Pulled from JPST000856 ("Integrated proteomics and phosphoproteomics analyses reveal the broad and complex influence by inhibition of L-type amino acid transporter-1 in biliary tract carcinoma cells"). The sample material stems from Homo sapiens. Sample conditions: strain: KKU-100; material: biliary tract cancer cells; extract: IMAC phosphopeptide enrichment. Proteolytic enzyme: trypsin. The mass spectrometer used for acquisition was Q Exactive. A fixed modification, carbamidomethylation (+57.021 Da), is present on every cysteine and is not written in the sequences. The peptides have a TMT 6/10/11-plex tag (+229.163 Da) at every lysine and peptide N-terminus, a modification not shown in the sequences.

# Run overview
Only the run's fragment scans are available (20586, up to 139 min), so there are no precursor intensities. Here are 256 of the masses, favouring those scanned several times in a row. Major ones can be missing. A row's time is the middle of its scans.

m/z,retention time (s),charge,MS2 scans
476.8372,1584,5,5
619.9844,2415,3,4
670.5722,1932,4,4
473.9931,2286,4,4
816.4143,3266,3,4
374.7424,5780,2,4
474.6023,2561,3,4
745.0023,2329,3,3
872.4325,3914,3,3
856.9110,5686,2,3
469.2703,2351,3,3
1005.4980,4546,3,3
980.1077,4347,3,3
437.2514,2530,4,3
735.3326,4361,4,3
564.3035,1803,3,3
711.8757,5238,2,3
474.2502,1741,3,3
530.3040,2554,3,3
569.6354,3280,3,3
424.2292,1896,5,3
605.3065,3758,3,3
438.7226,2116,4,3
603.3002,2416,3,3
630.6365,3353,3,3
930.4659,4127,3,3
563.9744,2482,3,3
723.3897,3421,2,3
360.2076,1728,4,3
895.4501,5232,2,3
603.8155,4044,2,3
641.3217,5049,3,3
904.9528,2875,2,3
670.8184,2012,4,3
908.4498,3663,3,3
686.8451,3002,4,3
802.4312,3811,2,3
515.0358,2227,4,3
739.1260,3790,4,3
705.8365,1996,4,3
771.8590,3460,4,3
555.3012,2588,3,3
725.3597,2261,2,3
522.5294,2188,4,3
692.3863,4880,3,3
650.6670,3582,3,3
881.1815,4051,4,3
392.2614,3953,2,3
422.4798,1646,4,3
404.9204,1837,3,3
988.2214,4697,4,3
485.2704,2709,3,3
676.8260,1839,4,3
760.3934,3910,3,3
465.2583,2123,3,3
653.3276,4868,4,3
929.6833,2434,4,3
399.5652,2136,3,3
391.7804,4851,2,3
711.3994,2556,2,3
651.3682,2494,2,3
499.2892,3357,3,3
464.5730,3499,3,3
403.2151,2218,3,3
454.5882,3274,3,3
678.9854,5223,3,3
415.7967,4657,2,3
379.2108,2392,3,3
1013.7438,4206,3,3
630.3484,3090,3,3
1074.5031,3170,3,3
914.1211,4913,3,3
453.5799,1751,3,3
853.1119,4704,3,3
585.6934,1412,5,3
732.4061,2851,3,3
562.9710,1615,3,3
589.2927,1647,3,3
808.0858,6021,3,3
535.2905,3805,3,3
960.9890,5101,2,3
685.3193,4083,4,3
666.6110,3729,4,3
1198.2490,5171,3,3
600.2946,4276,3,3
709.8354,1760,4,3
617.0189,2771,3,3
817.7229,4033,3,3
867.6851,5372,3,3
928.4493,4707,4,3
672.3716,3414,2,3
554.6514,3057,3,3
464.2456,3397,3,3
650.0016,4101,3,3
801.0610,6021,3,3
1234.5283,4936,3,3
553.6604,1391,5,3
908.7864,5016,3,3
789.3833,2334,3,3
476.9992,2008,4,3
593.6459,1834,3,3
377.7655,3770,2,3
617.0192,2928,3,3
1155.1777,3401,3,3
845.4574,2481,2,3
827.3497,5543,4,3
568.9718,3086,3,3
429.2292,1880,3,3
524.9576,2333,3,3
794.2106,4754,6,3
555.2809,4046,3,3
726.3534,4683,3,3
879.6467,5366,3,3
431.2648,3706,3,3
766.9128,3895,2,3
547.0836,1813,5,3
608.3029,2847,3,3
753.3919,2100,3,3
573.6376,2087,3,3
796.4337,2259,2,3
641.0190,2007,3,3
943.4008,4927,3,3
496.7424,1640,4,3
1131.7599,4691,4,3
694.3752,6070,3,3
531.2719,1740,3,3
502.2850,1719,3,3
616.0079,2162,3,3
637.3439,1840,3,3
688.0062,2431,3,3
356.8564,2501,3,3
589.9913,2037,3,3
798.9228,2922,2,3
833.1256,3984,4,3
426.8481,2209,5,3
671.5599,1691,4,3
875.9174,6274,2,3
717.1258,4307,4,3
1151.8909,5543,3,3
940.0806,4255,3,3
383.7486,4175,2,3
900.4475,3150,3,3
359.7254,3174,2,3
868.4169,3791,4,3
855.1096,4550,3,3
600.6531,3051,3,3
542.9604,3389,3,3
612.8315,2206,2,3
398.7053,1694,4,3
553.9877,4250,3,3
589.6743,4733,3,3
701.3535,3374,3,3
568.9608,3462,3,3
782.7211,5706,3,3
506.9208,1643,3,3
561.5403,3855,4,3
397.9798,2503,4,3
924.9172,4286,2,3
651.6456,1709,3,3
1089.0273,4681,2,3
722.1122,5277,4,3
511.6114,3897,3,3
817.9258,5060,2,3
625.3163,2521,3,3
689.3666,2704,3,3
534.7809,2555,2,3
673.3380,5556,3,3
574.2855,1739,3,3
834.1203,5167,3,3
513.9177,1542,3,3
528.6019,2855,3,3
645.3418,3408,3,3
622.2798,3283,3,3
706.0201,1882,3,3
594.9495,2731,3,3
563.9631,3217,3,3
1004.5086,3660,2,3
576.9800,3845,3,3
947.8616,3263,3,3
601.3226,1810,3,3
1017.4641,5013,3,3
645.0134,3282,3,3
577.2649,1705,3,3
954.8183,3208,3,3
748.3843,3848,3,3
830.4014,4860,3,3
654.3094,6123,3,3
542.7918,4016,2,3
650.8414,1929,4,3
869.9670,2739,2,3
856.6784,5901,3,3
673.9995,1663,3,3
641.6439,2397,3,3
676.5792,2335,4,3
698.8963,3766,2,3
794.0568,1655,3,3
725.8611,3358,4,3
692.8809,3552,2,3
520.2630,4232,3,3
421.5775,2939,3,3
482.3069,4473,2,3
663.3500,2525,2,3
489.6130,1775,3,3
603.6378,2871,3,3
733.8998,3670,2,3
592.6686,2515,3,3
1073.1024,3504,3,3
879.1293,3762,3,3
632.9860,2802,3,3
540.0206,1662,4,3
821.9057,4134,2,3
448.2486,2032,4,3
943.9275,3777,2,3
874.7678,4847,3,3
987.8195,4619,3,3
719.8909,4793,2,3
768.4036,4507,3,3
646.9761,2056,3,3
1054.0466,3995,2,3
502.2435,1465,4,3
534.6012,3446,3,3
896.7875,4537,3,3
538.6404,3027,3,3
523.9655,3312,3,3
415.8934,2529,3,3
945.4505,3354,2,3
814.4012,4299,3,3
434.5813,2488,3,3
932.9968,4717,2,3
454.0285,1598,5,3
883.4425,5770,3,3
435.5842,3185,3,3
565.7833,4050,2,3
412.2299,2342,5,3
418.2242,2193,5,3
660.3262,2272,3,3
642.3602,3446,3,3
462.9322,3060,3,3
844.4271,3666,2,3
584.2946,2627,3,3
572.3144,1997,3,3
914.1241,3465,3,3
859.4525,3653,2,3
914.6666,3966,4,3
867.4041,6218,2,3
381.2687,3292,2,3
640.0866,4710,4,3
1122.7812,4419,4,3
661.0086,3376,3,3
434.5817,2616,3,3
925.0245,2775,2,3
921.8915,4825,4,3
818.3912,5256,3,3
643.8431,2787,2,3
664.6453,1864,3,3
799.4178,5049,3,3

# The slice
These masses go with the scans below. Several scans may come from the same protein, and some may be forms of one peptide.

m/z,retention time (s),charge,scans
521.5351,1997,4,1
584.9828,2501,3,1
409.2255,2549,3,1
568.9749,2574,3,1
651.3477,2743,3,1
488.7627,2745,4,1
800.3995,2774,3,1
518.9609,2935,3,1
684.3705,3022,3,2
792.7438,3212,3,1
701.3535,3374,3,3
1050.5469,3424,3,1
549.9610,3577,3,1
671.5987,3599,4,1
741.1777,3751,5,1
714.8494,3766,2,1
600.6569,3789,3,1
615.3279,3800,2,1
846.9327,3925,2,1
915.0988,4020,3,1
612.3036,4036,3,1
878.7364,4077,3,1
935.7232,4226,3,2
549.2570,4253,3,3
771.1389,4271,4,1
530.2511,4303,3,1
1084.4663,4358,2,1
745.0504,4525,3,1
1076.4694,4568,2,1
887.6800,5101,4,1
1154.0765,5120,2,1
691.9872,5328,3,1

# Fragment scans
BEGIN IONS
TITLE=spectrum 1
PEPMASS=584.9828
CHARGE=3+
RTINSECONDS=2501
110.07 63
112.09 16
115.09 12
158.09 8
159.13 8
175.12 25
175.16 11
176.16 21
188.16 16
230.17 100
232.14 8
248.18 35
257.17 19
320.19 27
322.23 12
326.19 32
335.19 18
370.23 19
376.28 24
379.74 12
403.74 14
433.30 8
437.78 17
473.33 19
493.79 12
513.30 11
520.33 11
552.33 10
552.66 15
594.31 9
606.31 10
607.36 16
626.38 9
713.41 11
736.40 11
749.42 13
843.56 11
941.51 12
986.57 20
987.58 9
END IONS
Ions assigned: y1 +K (376.28) | y2 +G (433.30) | y3 +S (520.33) | y4 +S (607.36) | y5 +E (736.40) | b5-98^2 (403.74) | parent-98^3 (552.33) | immonium H (110.07) | immonium R-17 (112.09) | intact tag (230.17) | parent-98^3+i (552.66)
Best hit: LRTHS(+79.97)IESSGK
Probability correct: 75%
Alternative assignments: LRT(+79.97)HSIESSGK, 25%
Localization is not certain.
Source protein: Dual specificity mitogen-activated protein kinase kinase 4 (MAP2K4, P45985)

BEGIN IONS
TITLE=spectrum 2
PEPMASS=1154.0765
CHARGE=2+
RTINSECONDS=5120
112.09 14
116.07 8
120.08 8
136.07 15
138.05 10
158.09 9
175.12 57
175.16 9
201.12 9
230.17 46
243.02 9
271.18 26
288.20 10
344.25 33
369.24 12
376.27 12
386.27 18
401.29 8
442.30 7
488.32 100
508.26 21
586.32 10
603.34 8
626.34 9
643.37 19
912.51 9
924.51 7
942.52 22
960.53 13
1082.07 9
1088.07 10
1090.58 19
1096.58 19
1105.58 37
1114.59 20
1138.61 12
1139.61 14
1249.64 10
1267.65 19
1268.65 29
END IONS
Ions assigned: y1 +R (175.12) | y2 +L (288.20) | y3 +I (401.29) | y4 +S (488.32) | y5 +D (603.34) | y10 (1138.61) | y11 +E (1267.65) | b1 +R (386.27) | y1-17 (158.09) | y2-17 (271.18) | y5-17 (586.32) | y11-18 (1249.64) | b4-98 (643.37) | b7-98 (942.52) | internal SI (201.12) | immonium R-17 (112.09) | immonium Y (136.07) | intact tag (230.17) | y10+i (1139.61) | y11+i (1268.65)
Best hit: RTSS(+79.97)IADEGTYTLDSILR
Probability correct: 50%
Alternative assignments: RTS(+79.97)SIADEGTYTLDSILR, 35%; RT(+79.97)SSIADEGTYTLDSILR, 15%
Localization is not certain.
Source protein: Unconventional myosin-Va (MYO5A, Q9Y4I1)

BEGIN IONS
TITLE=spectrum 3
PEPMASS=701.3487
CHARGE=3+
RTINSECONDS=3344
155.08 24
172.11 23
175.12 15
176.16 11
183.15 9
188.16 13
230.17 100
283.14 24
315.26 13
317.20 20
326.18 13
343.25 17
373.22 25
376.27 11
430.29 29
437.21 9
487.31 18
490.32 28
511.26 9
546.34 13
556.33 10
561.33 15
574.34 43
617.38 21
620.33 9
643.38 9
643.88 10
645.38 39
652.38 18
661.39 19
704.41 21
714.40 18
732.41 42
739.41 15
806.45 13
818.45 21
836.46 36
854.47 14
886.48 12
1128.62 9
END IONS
Ions assigned: y1 +R (175.12) | y3 +PT (373.22) | b1 +S (317.20) | b2 +L (430.29) | b3 +G (487.31) | b4 +S (574.34) | b5 +A (645.38) | b6 +S (732.41) | b8 +PG (886.48) | y7-98 (739.41) | y8-98 (836.46) | b4-18 (556.33) | b6-18 (714.40) | a4 (546.34) | a5 (617.38) | a6 (704.41) | internal PGQ (283.14) | internal PGPGQ (437.21) | intact tag (230.17)
Best hit: SLGSASPGPGQPPLSS(+79.97)PTR
Probability correct: 70%
Alternative assignments: SLGSASPGPGQPPLS(+79.97)SPTR, 15%
Localization is not certain.
Source protein: Palmitoyltransferase ZDHHC5 (ZDHHC5, Q9C0B5)

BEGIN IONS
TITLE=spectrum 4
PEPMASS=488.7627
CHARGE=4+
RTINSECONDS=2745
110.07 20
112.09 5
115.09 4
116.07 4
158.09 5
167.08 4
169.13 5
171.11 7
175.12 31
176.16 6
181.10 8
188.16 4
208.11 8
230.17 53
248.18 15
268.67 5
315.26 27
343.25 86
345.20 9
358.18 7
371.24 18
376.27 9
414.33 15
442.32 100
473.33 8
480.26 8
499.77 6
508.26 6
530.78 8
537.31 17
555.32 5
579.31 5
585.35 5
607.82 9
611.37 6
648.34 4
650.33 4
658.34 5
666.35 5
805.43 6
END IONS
Ions assigned: y1 +R (175.12) | y3 +PV (371.24) | b1 +L (343.25) | b2 +V (442.32) | y1-17 (158.09) | y5-98 (537.31) | y6-98 (666.35) | y8-98^2 (480.26) | y9-98^2 (530.78) | y10-98^2 (579.31) | y11-98^2 (607.82) | y12-98^2 (658.34) | a1 (315.26) | a2 (414.33) | immonium H (110.07) | immonium R-17 (112.09) | intact tag (230.17)
Best hit: LVPTGPTHREPS(+79.97)PVR
Probability correct: 95%
Source protein: Palmitoyltransferase ZDHHC5 (ZDHHC5, Q9C0B5)

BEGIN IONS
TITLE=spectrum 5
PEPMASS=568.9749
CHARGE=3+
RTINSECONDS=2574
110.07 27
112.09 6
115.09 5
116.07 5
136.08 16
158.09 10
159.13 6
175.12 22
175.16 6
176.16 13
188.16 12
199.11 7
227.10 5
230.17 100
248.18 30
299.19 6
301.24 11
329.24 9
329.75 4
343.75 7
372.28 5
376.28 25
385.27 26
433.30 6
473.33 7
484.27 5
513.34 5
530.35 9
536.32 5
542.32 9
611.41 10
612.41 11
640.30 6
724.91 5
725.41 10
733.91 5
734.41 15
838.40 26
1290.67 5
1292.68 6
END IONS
Ions assigned: y1 +R (175.12) | y5 (640.30) | y7 +PT (838.40) | b1 +V (329.24) | b2^2 +K (343.75) | y1-17 (158.09) | b3-98^2 (385.27) | a1 (301.24) | parent-98^3 (536.32) | immonium R-17 (112.09) | immonium Y (136.08) | intact tag (230.17)
Best hit: VKT(+79.97)PTSQSYR
Probability correct: 99%
Source protein: Zinc finger protein 281 (ZNF281, Q9Y2X9)

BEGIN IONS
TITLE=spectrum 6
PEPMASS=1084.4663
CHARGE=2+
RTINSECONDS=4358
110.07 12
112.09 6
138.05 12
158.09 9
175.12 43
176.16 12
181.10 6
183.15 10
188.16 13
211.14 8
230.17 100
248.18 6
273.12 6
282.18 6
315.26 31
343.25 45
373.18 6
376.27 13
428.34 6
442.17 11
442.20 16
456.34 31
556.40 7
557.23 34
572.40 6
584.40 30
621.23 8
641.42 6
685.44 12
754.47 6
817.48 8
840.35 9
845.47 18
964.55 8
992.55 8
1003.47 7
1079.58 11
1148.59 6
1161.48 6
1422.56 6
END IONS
Ions assigned: y1 +R (175.12) | b1 +L (343.25) | b2 +L (456.34) | b3 +Q (584.40) | b4 +T (685.44) | b5 +C (845.47) | b6 +F (992.55) | b7 +S (1079.58) | y1-17 (158.09) | y2-17 (273.12) | y3-64 (373.18) | y5-98 (621.23) | b8-18 (1148.59) | a1 (315.26) | a2 (428.34) | a3 (556.40) | a5 (817.48) | a6 (964.55) | immonium R-17 (112.09) | intact tag (230.17)
Best hit: LLQTCFSSPADDS(+79.97)M(+15.99)DR
Probability correct: 75%
Alternative assignments: LLQTCFSS(+79.97)PADDSM(+15.99)DR, 20%
Localization is not certain.
Source protein: Hsp70-binding protein 1 (HSPBP1, Q9NZL4)

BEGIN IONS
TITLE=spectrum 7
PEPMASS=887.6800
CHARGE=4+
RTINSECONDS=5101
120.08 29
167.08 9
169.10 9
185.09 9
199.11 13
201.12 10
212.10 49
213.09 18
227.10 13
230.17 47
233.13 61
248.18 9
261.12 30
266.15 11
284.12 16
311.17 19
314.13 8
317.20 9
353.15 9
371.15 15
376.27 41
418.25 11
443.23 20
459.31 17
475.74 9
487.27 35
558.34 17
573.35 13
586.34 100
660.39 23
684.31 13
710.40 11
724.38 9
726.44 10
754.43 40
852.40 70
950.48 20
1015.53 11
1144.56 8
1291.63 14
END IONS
Ions assigned: y1 +K (376.27) | y4 +SNM(+15.99) (724.38) | y6 +PE (950.48) | y6^2 (475.74) | b1 +S (317.20) | b2 +T (418.25) | b4 +S(+79.97)V (684.31) | b6 +PA (852.40) | y2-64 (459.31) | y3-64 (573.35) | y4-64 (660.39) | y7-64 (1015.53) | y8-64 (1144.56) | y9-64 (1291.63) | b3-98 (487.27) | b4-98 (586.34) | b6-98 (754.43) | internal SP-18 (167.08) | internal PA (169.10) | internal SP (185.09) | internal TP (199.11) | internal IS (201.12) | internal PN (212.10) | internal PD (213.09) | internal EP (227.10) | internal PY-28 (233.13) | internal PY (261.12) | internal PAP (266.15) | internal PDA (284.12) | internal PNV (311.17) | internal TPD (314.13) | internal PDAS (371.15) | immonium F (120.08) | intact tag (230.17)
Best hit: STS(+79.97)VPAPYISVTPDASPNVFEEPESNM(+15.99)K
Probability correct: 85%
Alternative assignments: something unlisted, 15%
Source protein: E3 ubiquitin-protein ligase MYCBP2 (MYCBP2, O75592)

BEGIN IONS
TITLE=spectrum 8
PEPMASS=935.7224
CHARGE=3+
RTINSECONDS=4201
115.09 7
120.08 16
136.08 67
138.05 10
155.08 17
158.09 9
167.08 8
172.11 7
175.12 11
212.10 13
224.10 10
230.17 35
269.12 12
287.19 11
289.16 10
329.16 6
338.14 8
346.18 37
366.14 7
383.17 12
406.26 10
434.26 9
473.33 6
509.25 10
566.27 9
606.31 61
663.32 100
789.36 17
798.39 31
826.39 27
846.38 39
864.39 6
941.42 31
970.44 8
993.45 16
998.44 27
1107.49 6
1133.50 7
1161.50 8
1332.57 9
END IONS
Ions assigned: no ion series assigned
Best hit: no confident match

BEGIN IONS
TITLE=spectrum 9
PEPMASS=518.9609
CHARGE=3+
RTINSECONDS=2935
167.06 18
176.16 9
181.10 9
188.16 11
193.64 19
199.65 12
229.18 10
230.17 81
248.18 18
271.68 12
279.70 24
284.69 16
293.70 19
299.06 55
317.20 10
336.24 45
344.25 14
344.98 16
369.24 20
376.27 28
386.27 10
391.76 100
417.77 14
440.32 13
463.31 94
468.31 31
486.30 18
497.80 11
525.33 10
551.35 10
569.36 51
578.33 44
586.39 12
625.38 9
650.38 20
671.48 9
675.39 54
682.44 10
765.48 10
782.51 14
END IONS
Ions assigned: y1 +K (376.27) | y2 +S (463.31) | y3 +D (578.33) | y4 +P (675.39) | b1 +R (386.27) | b1^2 (193.64) | b3 +VT (586.39) | b3^2 (293.70) | b2-17 (468.31) | b3-17 (569.36) | b3-18^2 (284.69) | b4-17 (682.44) | b5-98 (782.51) | b5-98^2 (391.76) | b7-98^2 (497.80) | parent-98^3 (486.30) | intact tag (230.17)
Best hit: RVTLT(+79.97)PDSK
Probability correct: 99%
Source protein: Fanconi anemia group B protein (FANCB, Q8NB91)

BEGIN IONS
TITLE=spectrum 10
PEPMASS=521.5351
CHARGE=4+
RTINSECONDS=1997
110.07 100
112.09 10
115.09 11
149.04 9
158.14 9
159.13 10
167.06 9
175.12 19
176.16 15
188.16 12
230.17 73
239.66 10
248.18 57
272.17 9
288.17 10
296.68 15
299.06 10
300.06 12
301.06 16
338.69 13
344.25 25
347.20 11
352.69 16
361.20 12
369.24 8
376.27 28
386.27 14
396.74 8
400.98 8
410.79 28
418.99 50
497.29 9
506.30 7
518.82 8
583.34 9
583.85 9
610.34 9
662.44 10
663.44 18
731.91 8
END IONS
Ions assigned: y1 +K (376.27) | y3^2 +SK (410.79) | y5^2 +TD (518.82) | y6^2 +E (583.34) | b1 +R (386.27) | y9-98^2 (731.91) | b2-17 (506.30) | b3-98^2 (296.68) | b4-98^2 (361.20) | immonium H (110.07) | immonium R-17 (112.09) | intact tag (230.17) | y6^2+i (583.85)
Best hit: RHS(+79.97)EVETDSKK
Probability correct: 99%
Source protein: Cell growth-regulating nucleolar protein (LYAR, Q9NX58)

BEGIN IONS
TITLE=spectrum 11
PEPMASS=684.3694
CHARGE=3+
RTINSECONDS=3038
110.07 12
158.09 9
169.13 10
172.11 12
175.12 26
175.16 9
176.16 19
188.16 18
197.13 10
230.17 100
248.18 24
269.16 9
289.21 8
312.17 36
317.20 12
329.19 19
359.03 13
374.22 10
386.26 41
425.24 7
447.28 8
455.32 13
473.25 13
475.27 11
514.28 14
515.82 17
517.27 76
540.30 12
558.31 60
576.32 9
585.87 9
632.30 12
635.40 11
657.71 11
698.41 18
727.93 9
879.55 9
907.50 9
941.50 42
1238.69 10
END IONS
Ions assigned: y1 +R (175.12) | y3 +PG (329.19) | b1 +S (317.20) | b2 +G (374.22) | b3 +T (475.27) | b4 +T (576.32) | b6^2 +PK (515.82) | b10^2 (727.93) | y1-17 (158.09) | y3-17 (312.17) | b4-18 (558.31) | a1 (289.21) | a3 (447.28) | internal PVIN(+0.98) (425.24) | internal PKPVIN(+0.98) (879.55) | intact tag (230.17)
Best hit: SGTTPKPVIN(+0.98)S(+79.97)TPGR
Probability correct: 55%
Alternative assignments: SGTTPKPVINST(+79.97)PGR with an M+1 precursor, 15%; SGTTPKPVINS(+79.97)TPGR with an M+1 precursor, 10%; something unlisted, 20%
Source protein: Cell division cycle 5-like protein (CDC5L, Q99459), if the peptide is right

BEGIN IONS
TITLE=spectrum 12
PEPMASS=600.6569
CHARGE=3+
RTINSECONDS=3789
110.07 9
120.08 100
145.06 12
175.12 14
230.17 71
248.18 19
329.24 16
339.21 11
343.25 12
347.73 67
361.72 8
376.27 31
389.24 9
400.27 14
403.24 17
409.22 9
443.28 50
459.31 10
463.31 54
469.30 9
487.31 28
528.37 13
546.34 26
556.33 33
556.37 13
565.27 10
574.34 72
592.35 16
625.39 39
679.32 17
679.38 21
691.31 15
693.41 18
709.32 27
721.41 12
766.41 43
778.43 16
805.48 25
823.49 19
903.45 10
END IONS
Ions assigned: y1 +K (376.27) | y2 +S (463.31) | y3 +E (592.35) | y4 +S (679.38) | y5 +S (766.41) | b1 +V (329.24) | b2 +N (443.28) | b3 +I (556.37) | y3-18 (574.34) | b4-98 (625.39) | b6-98 (823.49) | b6-18 (903.45) | a3 (528.37) | intact tag (230.17)
Best hit: VNIS(+79.97)PTISSESK
Probability correct: 99%
Source protein: Endonuclease 8-like 3 (NEIL3, Q8TAT5)

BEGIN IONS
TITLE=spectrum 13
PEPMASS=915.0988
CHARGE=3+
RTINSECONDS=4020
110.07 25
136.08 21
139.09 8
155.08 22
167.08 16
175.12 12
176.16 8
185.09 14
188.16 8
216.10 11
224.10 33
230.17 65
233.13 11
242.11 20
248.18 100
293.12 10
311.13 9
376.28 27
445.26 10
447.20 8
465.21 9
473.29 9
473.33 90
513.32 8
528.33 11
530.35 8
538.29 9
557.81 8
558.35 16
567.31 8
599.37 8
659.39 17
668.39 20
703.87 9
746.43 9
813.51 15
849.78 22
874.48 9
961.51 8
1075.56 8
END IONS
Ions assigned: no ion series assigned
Best hit: unassigned

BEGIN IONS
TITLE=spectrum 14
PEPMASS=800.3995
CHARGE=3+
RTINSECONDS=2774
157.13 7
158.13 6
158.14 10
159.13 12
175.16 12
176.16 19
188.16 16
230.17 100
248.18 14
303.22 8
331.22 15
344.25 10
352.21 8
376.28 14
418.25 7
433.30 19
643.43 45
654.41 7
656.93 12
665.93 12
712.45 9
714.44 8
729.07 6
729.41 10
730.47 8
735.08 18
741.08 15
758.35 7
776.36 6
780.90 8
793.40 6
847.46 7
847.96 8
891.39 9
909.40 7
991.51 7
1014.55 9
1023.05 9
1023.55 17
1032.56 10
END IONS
Ions assigned: y1 +K (376.28) | y2 +G (433.30) | y4 +PL (643.43) | y5 +S (730.47) | b1 +T (331.22) | b2 +S (418.25) | y5-18 (712.45) | y8-98^2 (656.93) | y9-98^2 (714.44) | b6-98 (776.36) | b7-98 (891.39) | a1 (303.22) | intact tag (230.17)
Best hit: TSS(+79.97)SSDDS(+79.97)KRSPLGK
Probability correct: 20%
Alternative assignments: TSS(+79.97)SSDDSKRS(+79.97)PLGK, 20%; TSSSS(+79.97)DDS(+79.97)KRSPLGK, 15%; TSSS(+79.97)SDDS(+79.97)KRSPLGK, 15%; something unlisted, 30%
Localization is not certain.
Source protein: Palmitoyltransferase ZDHHC5 (ZDHHC5, Q9C0B5), if the peptide is right

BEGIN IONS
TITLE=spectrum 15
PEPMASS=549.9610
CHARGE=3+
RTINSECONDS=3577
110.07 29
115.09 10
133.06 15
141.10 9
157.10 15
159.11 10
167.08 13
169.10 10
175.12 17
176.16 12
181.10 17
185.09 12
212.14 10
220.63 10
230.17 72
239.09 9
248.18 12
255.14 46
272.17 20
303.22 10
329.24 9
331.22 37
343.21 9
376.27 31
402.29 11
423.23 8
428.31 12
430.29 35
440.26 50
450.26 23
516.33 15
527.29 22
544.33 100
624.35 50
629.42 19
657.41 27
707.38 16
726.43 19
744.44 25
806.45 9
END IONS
Ions assigned: y1 +R (175.12) | y2 +P (272.17) | y3 +A (343.21) | y4 +P (440.26) | y4^2 (220.63) | y5 +S (527.29) | y6 +P (624.35) | b1 +T (331.22) | b2 +V (430.29) | b3 +N (544.33) | b4 +L (657.41) | b5 +S (744.44) | y2-17 (255.14) | y4-17 (423.23) | y7-98 (707.38) | y8-98 (806.45) | b5-18 (726.43) | a1 (303.22) | a2 (402.29) | a3 (516.33) | a4 (629.42) | internal PA-28 (141.10) | internal PS-28 (157.10) | internal PS-18 (167.08) | internal PA (169.10) | internal PS (185.09) | intact tag (230.17)
Best hit: TVNLSVT(+79.97)PSPAPR
Probability correct: 99%
Source protein: Phosphatase and actin regulator 4 (PHACTR4, Q8IZ21)

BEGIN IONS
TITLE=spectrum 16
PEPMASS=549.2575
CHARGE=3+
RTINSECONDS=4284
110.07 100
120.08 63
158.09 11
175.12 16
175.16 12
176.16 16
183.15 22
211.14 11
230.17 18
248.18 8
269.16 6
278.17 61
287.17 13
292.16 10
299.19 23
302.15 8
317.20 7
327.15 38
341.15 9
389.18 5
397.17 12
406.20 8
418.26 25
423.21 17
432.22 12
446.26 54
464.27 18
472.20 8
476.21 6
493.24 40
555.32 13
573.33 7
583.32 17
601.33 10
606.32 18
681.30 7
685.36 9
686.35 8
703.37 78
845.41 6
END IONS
Ions assigned: y1 +R (175.12) | y4 +SGS (406.20) | y5 +S (493.24) | y6 +L (606.32) | y7 +P (703.37) | b1 +S(+79.97) (397.17) | b3 +FH (681.30) | b3^2 (341.15) | b5^2 +FD (472.20) | y1-17 (158.09) | y3-17 (302.15) | y4-17 (389.18) | y5-17 (476.21) | y7-18 (685.36) | y7-17 (686.35) | b2-98 (446.26) | b3-98 (583.32) | b3-98^2 (292.16) | b5-98 (845.41) | b5-98^2 (423.21) | internal PL-28 (183.15) | internal PL (211.14) | immonium H (110.07) | immonium F (120.08) | intact tag (230.17)
Best hit: S(+79.97)FHFDPLSSGSR
Probability correct: 99%
Source protein: Palmitoyltransferase ZDHHC5 (ZDHHC5, Q9C0B5)

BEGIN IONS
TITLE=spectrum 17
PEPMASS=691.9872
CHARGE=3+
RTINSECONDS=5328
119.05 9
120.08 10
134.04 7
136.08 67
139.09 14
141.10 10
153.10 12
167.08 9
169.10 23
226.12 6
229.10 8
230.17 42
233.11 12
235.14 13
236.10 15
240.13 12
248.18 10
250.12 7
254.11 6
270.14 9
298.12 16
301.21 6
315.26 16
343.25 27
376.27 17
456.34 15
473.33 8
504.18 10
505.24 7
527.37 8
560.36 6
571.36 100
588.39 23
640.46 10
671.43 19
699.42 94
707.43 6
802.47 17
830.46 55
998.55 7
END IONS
Ions assigned: y1 +D (134.04) | y2 +V (233.11) | b1 +I (343.25) | b2 +L (456.34) | b3 +D (571.36) | b4 +Q (699.42) | b5 +M (830.46) | b7 +PA (998.55) | a1 (315.26) | a4 (671.43) | a5 (802.47) | internal PA-28 (141.10) | internal PA (169.10) | internal MP (229.10) | immonium Y (136.08) | intact tag (230.17)
Best hit: ILDQMPAT(+79.97)PSSPMYVD
Probability correct: 45%
Alternative assignments: ILDQMPATPSS(+79.97)PMYVD, 35%; ILDQMPATPS(+79.97)SPMYVD, 10%; ILDQMPATPSSPMY(+79.97)VD, 5%
Localization is not certain.
Source protein: Dual specificity mitogen-activated protein kinase kinase 4 (MAP2K4, P45985)

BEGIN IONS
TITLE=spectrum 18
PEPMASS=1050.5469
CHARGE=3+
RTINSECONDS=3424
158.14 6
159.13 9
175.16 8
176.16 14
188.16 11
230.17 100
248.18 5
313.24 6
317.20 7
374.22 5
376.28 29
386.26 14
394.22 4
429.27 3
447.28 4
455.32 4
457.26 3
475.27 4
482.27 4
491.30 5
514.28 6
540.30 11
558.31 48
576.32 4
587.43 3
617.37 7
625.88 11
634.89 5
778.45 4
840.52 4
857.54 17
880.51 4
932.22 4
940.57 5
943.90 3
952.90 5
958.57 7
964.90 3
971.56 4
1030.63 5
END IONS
Ions assigned: y1 +K (376.28) | y2 +D (491.30) | y5 +PLR (857.54) | y5^2 (429.27) | b1 +S (317.20) | b2 +G (374.22) | b3 +T (475.27) | b4 +T (576.32) | b6 +PK (1030.63) | y5-17 (840.52) | y6-98 (940.57) | y9-98^2 (625.88) | b3-18 (457.26) | b4-18 (558.31) | a3 (447.28) | internal PLRD (482.27) | intact tag (230.17)
Best hit: SGTTPKPVINS(+79.97)T(+79.97)PGRT(+79.97)PLRDK
Probability correct: 85%
Alternative assignments: something unlisted, 15%
Source protein: Cell division cycle 5-like protein (CDC5L, Q99459)

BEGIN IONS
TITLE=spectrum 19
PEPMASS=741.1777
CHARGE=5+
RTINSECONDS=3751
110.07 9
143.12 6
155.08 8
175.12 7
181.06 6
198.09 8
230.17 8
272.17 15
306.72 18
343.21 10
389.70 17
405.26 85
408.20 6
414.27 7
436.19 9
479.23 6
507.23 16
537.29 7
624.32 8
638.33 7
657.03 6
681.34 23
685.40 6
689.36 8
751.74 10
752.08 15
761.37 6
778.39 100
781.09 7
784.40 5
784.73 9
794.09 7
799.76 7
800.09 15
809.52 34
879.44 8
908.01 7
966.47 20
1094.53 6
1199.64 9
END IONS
Ions assigned: y1 +R (175.12) | y2 +P (272.17) | y3 +A (343.21) | y5 +GH (537.29) | y6 +S (624.32) | y7 +G (681.34) | y8 +P (778.39) | y8^2 (389.70) | y9 +T (879.44) | y10 +S (966.47) | y11 +Q (1094.53) | b3^2 +LLR (306.72) | b16^3 (689.36) | b19^3 +LGD (784.40) | y8-17 (761.37) | b5-98 (809.52) | b5-98^2 (405.26) | internal PG (155.08) | internal PGSGH (436.19) | internal PGSGHA (507.23) | immonium H (110.07) | intact tag (230.17) | b19^3+i (784.73)
Best hit: LLRQS(+79.97)PPLPGREEEPGLGDSGIQSTPGSGHAPR
Probability correct: 85%
Alternative assignments: something unlisted, 15%
Source protein: Palmitoyltransferase ZDHHC5 (ZDHHC5, Q9C0B5)

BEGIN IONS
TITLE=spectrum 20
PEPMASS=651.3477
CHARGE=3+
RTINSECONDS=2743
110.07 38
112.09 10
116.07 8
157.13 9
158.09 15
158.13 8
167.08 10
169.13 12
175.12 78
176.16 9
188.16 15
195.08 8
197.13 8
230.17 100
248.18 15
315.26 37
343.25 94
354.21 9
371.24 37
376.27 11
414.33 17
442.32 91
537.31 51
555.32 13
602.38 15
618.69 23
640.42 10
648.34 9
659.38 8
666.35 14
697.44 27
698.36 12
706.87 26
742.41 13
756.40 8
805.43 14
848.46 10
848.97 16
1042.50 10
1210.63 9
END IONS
Same neutral mass as scan 4, at another charge and at about the same time. Shared peaks include scan 4's b1, b2, y1 and y3.
Ions assigned: y1 +R (175.12) | y3 +PV (371.24) | b1 +L (343.25) | b2 +V (442.32) | b4 +PT (640.42) | b5 +G (697.44) | b10^2 (659.38) | y1-17 (158.09) | y3-17 (354.21) | y5-98 (537.31) | y6-98 (666.35) | y13-98^2 (706.87) | y14-98^2 (756.40) | b12-98^2 (742.41) | a1 (315.26) | a2 (414.33) | parent-98^3 (618.69) | internal VP-28 (169.13) | internal VP (197.13) | immonium H (110.07) | immonium R-17 (112.09) | intact tag (230.17)
Best hit: LVPTGPTHREPS(+79.97)PVR
Probability correct: 99%
Source protein: Palmitoyltransferase ZDHHC5 (ZDHHC5, Q9C0B5)

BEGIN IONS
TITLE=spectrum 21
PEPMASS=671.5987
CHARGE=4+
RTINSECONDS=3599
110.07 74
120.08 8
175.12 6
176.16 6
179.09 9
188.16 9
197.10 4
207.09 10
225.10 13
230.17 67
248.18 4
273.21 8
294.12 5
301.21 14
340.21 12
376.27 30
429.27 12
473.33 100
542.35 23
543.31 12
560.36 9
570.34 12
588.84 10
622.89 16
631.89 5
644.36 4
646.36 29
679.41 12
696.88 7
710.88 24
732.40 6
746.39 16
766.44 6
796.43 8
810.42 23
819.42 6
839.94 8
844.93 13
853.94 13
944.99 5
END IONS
Ions assigned: y1 +K (376.27) | y2 +P (473.33) | b1 +A (301.21) | b2 +Q (429.27) | b3 +N (543.31) | b5 +EF (819.42) | b6^2 +K (588.84) | b7^2 +D (646.36) | b8^2 +E (710.88) | b9^2 +A (746.39) | b10^2 +Q (810.42) | b11^2 +S (853.94) | y3-98 (542.35) | y4-98 (679.41) | y4-98^2 (340.21) | y5-98 (766.44) | b11-18^2 (844.93) | b13-18^2 (944.99) | a1 (273.21) | internal SH-28 (197.10) | internal SH-18 (207.09) | internal SH (225.10) | immonium H (110.07) | immonium F (120.08) | intact tag (230.17)
Best hit: AQNEFKDEAQSLSHS(+79.97)PK
Probability correct: 98%
Source protein: PDZ domain-containing protein 8 (PDZD8, Q8NEN9)

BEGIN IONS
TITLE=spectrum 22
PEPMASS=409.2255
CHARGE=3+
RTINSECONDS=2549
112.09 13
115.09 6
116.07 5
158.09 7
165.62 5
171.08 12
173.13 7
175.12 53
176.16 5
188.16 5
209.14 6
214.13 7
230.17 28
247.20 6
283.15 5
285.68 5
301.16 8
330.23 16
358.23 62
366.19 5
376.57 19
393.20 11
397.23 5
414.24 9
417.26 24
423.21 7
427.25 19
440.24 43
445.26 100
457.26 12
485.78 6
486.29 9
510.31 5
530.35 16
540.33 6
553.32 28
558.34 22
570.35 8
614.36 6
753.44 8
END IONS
Ions assigned: y1 +R (175.12) | b1 +Q (358.23) | b2 +S (445.26) | b3 +L (558.34) | y1-17 (158.09) | y4-98 (457.26) | y5-98 (570.35) | y5-98^2 (285.68) | b2-18 (427.25) | b3-18 (540.33) | a1 (330.23) | a2 (417.26) | a3 (530.35) | parent-98^3 (376.57) | immonium R-17 (112.09) | intact tag (230.17)
Best hit: QSLLGS(+79.97)RR
Probability correct: 85%
Alternative assignments: something unlisted, 15%
Source protein: Rho guanine nucleotide exchange factor 2 (ARHGEF2, Q92974)

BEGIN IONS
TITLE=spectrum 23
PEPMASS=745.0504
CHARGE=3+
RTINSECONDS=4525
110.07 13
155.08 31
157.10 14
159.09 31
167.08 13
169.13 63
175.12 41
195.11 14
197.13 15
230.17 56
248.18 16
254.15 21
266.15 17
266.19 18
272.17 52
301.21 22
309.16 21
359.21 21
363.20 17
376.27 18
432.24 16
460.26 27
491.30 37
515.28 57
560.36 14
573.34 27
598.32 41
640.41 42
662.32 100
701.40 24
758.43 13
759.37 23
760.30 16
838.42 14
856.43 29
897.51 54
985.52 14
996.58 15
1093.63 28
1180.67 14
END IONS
Ions assigned: y1 +R (175.12) | y6 (640.41) | y9 +GAE (897.51) | y10 +V (996.58) | y11 +P (1093.63) | y12 +S (1180.67) | b1 +A (301.21) | b2 +M (432.24) | b4 +T(+79.97)M(+15.99) (760.30) | b3-98 (515.28) | b4-98 (662.32) | b5-98 (759.37) | b6-98 (856.43) | internal GP (155.08) | internal VG (157.10) | internal PV-28 (169.13) | internal PP (195.11) | internal PV (197.13) | internal PVG (254.15) | intact tag (230.17)
Best hit: AMT(+79.97)M(+15.99)PPVSPVGAEGPVVLR
Probability correct: 98%
Source protein: Spectrin beta chain, non-erythrocytic 2 (SPTBN2, O15020)

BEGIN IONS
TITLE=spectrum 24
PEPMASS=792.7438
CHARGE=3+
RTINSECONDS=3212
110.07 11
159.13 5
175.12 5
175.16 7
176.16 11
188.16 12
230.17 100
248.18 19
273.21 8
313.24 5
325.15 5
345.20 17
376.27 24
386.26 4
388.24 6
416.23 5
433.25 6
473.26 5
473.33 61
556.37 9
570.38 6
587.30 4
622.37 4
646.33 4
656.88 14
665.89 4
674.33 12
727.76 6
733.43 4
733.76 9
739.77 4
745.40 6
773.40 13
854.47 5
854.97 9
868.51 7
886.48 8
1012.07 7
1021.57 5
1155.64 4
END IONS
Ions assigned: y1 +K (376.27) | y2 +P (473.33) | b1 +D (345.20) | b2 +A (416.23) | b3 +G (473.26) | b5 +GG (587.30) | b6 +S (674.33) | b7 +V (773.40) | b8 +L (886.48) | b9^2 +K (622.37) | y3-98 (556.37) | y6-98 (868.51) | b10-98^2 (656.88) | b11-18^2 (745.40) | a2 (388.24) | a6 (646.33) | intact tag (230.17)
Best hit: DAGGGSVLKS(+79.97)PSQT(+79.97)PK
Probability correct: 90%
Source protein: Histamine H1 receptor (HRH1, P35367)

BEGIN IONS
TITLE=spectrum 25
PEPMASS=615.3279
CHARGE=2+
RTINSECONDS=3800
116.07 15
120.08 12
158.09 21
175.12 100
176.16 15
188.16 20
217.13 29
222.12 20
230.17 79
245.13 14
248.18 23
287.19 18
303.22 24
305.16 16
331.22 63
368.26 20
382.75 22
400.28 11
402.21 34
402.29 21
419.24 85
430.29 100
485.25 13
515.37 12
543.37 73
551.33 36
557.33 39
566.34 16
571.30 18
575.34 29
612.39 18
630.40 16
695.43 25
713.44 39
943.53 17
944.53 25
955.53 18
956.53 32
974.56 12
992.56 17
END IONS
Ions assigned: y1 +R (175.12) | y3 +PF (419.24) | b1 +T (331.22) | b2 +V (430.29) | b3 +L (543.37) | b4 +S (630.40) | y1-17 (158.09) | y2-17 (305.16) | y3-17 (402.21) | b4-18 (612.39) | b5-98 (713.44) | a1 (303.22) | a2 (402.29) | a3 (515.37) | parent-98^2 (566.34) | internal PF-28 (217.13) | internal PF (245.13) | immonium F (120.08) | intact tag (230.17)
Best hit: TVLST(+79.97)PFR
Probability correct: 95%
Alternative assignments: TVLS(+79.97)TPFR, 5%
Localization is not certain.
Source protein: Cell division cycle 5-like protein (CDC5L, Q99459)

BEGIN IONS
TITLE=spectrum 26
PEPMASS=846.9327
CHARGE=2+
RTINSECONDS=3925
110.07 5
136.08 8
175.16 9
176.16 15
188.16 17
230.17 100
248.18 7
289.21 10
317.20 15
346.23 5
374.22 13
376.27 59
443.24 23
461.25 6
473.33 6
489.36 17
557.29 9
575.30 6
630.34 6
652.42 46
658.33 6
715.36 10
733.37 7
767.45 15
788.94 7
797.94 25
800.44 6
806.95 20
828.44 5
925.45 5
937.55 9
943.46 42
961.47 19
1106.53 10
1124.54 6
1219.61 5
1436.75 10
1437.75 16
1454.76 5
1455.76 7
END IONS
Ions assigned: y1 +K (376.27) | y2 +I (489.36) | y3 +Y (652.42) | y4 +D (767.45) | y6 +GL (937.55) | b1 +S (317.20) | b2 +G (374.22) | b3 +S (461.25) | b4 +N (575.30) | b3-18 (443.24) | b4-18 (557.29) | b5-98 (658.33) | b6-98 (715.36) | b7-98 (828.44) | b8-98 (943.46) | b9-98 (1106.53) | b10-98 (1219.61) | a1 (289.21) | a2 (346.23) | parent-98^2 (797.94) | immonium Y (136.08) | intact tag (230.17)
Best hit: SGSNT(+79.97)GLDYIK
Probability correct: 98%
Source protein: Histamine H1 receptor (HRH1, P35367)

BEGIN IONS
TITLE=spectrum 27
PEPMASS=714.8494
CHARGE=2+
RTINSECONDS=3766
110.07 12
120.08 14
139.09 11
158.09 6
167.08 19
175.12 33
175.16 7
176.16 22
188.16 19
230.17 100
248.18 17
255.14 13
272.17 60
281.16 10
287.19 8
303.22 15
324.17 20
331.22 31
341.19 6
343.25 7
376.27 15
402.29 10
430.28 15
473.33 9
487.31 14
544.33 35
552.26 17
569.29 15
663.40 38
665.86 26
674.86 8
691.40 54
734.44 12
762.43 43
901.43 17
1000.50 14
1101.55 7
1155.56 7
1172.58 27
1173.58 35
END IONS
Ions assigned: y1 +R (175.12) | y2 +P (272.17) | b1 +T (331.22) | b2 +V (430.28) | b3 +G (487.31) | b4 +G (544.33) | b5 +F (691.40) | b6 +A (762.43) | y1-17 (158.09) | y2-17 (255.14) | y3-98 (341.19) | y5-98 (569.29) | y9-98 (901.43) | y10-98 (1000.50) | a1 (303.22) | a2 (402.29) | a5 (663.40) | a6 (734.44) | parent-98^2 (665.86) | immonium F (120.08) | intact tag (230.17)
Best hit: TVGGFAPMS(+79.97)PR
Probability correct: 99%
Source protein: Transcription elongation factor SPT5 (SUPT5H, O00267)

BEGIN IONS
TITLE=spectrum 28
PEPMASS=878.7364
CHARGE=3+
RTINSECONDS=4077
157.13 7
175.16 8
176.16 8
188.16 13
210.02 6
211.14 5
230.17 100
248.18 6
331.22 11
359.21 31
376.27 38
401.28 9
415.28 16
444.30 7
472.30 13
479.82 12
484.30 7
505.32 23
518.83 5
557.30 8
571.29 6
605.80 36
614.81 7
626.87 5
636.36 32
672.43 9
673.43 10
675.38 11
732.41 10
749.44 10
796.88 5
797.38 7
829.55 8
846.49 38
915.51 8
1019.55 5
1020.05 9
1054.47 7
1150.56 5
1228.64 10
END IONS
Ions assigned: no ion series assigned
Best hit: no reliable match

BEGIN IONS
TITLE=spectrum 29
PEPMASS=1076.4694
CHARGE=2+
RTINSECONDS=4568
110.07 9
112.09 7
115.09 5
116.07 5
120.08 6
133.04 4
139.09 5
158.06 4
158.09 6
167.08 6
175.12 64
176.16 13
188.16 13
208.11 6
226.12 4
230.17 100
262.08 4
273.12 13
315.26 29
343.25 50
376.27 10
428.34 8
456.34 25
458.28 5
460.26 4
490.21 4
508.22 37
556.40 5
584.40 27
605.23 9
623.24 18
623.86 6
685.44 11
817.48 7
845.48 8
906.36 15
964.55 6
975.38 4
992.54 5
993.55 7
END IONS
Ions assigned: y1 +R (175.12) | y4 +SMD (508.22) | y5 +D (623.24) | y8 +PAD (906.36) | b1 +L (343.25) | b2 +L (456.34) | b3 +Q (584.40) | b4 +T (685.44) | b5 +C (845.48) | b6 +F (992.54) | y1-17 (158.09) | y2-17 (273.12) | y4-18 (490.21) | y5-18 (605.23) | y9-98 (975.38) | a1 (315.26) | a2 (428.34) | a3 (556.40) | a5 (817.48) | a6 (964.55) | internal TC (262.08) | immonium R-17 (112.09) | immonium F (120.08) | immonium C(cam) (133.04) | intact tag (230.17)
Best hit: LLQTCFSS(+79.97)PADDSMDR
Probability correct: 90%
Alternative assignments: LLQTCFS(+79.97)SPADDSMDR, 5%
Localization is not certain.
Source protein: Hsp70-binding protein 1 (HSPBP1, Q9NZL4)

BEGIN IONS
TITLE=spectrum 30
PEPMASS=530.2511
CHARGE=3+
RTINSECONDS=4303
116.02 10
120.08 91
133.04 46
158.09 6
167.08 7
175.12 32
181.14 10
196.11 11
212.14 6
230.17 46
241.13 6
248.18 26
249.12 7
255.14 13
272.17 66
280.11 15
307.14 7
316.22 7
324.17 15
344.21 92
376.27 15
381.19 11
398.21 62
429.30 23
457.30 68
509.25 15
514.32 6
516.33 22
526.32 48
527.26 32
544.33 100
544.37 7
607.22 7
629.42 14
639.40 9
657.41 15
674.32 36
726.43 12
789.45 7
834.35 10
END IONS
Ions assigned: y1 +R (175.12) | y2 +P (272.17) | b1 +N (344.21) | b2 +L (457.30) | b3 +S (544.33) | b4 +L (657.41) | y1-17 (158.09) | y2-17 (255.14) | y4-98 (398.21) | y5-98 (527.26) | y5-18 (607.22) | y6-98 (674.32) | y7-98 (834.35) | b3-18 (526.32) | b4-18 (639.40) | a1 (316.22) | a2 (429.30) | a3 (516.33) | a4 (629.42) | immonium F (120.08) | immonium C(cam) (133.04) | intact tag (230.17)
Best hit: NLSLCFEGS(+79.97)PR
Probability correct: 99%
Source protein: Calmin (CLMN, Q96JQ2)

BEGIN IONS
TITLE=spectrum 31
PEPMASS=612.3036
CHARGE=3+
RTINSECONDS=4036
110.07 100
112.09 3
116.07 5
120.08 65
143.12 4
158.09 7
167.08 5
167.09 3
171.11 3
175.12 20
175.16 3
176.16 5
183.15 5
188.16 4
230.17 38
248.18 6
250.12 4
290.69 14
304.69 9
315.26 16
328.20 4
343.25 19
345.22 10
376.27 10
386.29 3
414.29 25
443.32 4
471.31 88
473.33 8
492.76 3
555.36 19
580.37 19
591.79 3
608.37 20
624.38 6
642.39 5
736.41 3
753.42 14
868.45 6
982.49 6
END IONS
Ions assigned: y1 +R (175.12) | y3 +GL (345.22) | y5 +PL (555.36) | b1 +I (343.25) | b2 +A (414.29) | b3 +G (471.31) | b4 +H (608.37) | b4^2 (304.69) | b7^2 +FND (492.76) | y1-17 (158.09) | y3-17 (328.20) | y6-98 (624.38) | y7-98 (753.42) | y8-98 (868.45) | y9-98 (982.49) | b9-98^2 (591.79) | a1 (315.26) | a2 (386.29) | a3 (443.32) | a4 (580.37) | internal LG-28 (143.12) | internal LG (171.11) | immonium H (110.07) | immonium R-17 (112.09) | immonium F (120.08) | intact tag (230.17)
Best hit: IAGHFNDES(+79.97)PLGLR
Probability correct: 99%
Source protein: Rho guanine nucleotide exchange factor 2 (ARHGEF2, Q92974)

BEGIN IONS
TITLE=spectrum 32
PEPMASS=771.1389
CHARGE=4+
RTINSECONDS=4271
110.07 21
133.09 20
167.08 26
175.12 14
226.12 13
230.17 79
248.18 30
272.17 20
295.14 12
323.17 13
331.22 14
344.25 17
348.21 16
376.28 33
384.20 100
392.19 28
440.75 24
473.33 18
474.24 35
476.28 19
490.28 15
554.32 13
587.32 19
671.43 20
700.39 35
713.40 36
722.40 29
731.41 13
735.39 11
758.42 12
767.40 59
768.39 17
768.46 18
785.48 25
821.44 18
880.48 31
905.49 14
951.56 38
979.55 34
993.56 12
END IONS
Ions assigned: y1 +R (175.12) | y2 +P (272.17) | y6 (785.48) | y9^2 +PPQ (554.32) | b4 (767.40) | b4^2 (384.20) | b5 +L (880.48) | b5^2 (440.75) | b6 +V (979.55) | b6^2 (490.28) | y8-17 (993.56) | y13-98^2 (758.42) | a6 (951.56) | internal PQ (226.12) | internal PPQ (323.17) | immonium H (110.07) | intact tag (230.17)
Best hit: RHEDLVPPAGS(+79.97)PELS(+79.97)PPQPLFRPR
Probability correct: 90%
Source protein: Histone-lysine N-methyltransferase SETD1B (SETD1B, Q9UPS6)

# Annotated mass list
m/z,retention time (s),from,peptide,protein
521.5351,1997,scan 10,RHS(+79.97)EVETDSKK,LYAR
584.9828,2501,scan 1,LRTHS(+79.97)IESSGK (site uncertain),MAP2K4
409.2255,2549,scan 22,QSLLGS(+79.97)RR,ARHGEF2
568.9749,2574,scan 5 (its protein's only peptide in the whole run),VKT(+79.97)PTSQSYR,ZNF281 (rests on one peptide)
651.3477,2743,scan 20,LVPTGPTHREPS(+79.97)PVR,ZDHHC5
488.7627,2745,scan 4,LVPTGPTHREPS(+79.97)PVR,ZDHHC5
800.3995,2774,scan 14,TSS(+79.97)SSDDS(+79.97)KRSPLGK (only a guess),"ZDHHC5, if the peptide is right"
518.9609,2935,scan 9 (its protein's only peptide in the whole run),RVTLT(+79.97)PDSK,FANCB (rests on one peptide)
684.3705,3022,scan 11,SGTTPKPVIN(+0.98)S(+79.97)TPGR (uncertain),"CDC5L, if the peptide is right"
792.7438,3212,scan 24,DAGGGSVLKS(+79.97)PSQT(+79.97)PK,HRH1
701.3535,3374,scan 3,SLGSASPGPGQPPLSS(+79.97)PTR (site uncertain),ZDHHC5
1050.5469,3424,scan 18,SGTTPKPVINS(+79.97)T(+79.97)PGRT(+79.97)PLRDK,CDC5L
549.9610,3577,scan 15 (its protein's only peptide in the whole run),TVNLSVT(+79.97)PSPAPR,PHACTR4 (rests on one peptide)
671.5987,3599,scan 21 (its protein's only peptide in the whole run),AQNEFKDEAQSLSHS(+79.97)PK,PDZD8 (rests on one peptide)
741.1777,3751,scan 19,LLRQS(+79.97)PPLPGREEEPGLGDSGIQSTPGSGHAPR,ZDHHC5
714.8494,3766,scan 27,TVGGFAPMS(+79.97)PR,SUPT5H
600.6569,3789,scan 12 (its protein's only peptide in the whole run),VNIS(+79.97)PTISSESK,NEIL3 (rests on one peptide)
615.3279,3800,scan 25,TVLST(+79.97)PFR (site uncertain),CDC5L
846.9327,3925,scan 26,SGSNT(+79.97)GLDYIK,HRH1
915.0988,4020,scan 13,unknown,-
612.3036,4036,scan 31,IAGHFNDES(+79.97)PLGLR,ARHGEF2
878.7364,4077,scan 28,unknown,-
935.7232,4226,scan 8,unknown,-
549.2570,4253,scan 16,S(+79.97)FHFDPLSSGSR,ZDHHC5
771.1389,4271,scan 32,RHEDLVPPAGS(+79.97)PELS(+79.97)PPQPLFRPR,SETD1B
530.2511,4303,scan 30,NLSLCFEGS(+79.97)PR,CLMN
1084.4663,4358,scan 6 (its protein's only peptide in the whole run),LLQTCFSSPADDS(+79.97)M(+15.99)DR (site uncertain),HSPBP1 (rests on one peptide)
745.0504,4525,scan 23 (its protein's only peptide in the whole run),AMT(+79.97)M(+15.99)PPVSPVGAEGPVVLR,SPTBN2 (rests on one peptide)
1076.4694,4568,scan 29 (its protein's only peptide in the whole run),LLQTCFSS(+79.97)PADDSMDR (site uncertain),HSPBP1 (rests on one peptide)
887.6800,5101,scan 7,STS(+79.97)VPAPYISVTPDASPNVFEEPESNM(+15.99)K,MYCBP2
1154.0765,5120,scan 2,RTSS(+79.97)IADEGTYTLDSILR (site uncertain),MYO5A
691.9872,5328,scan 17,ILDQMPAT(+79.97)PSSPMYVD (site uncertain),MAP2K4

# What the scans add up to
- Scans 1 and 17: 2 peptides of Dual specificity mitogen-activated protein kinase kinase 4 (MAP2K4, P45985). These scans cover residues 76-86 and 384-399 of its 399 residues.
- Scans 3, 4, 16, 19 and 20: 4 peptides of Palmitoyltransferase ZDHHC5 (ZDHHC5, Q9C0B5). These scans cover residues 415-426, 518-532, 550-582 and 679-697 of its 715 residues. Scan 14 may belong here too.
- Scans 18 and 25: 2 peptides of Cell division cycle 5-like protein (CDC5L, Q99459). These scans cover residues 407-414 and 427-447 of its 802 residues. Scan 11 may belong here too.
- Scans 22 and 31: 2 peptides of Rho guanine nucleotide exchange factor 2 (ARHGEF2, Q92974). These scans cover residues 132-139 and 155-168 of its 986 residues.
- Scans 24 and 26: 2 peptides of Histamine H1 receptor (HRH1, P35367). These scans cover residues 266-281 and 378-388 of its 487 residues.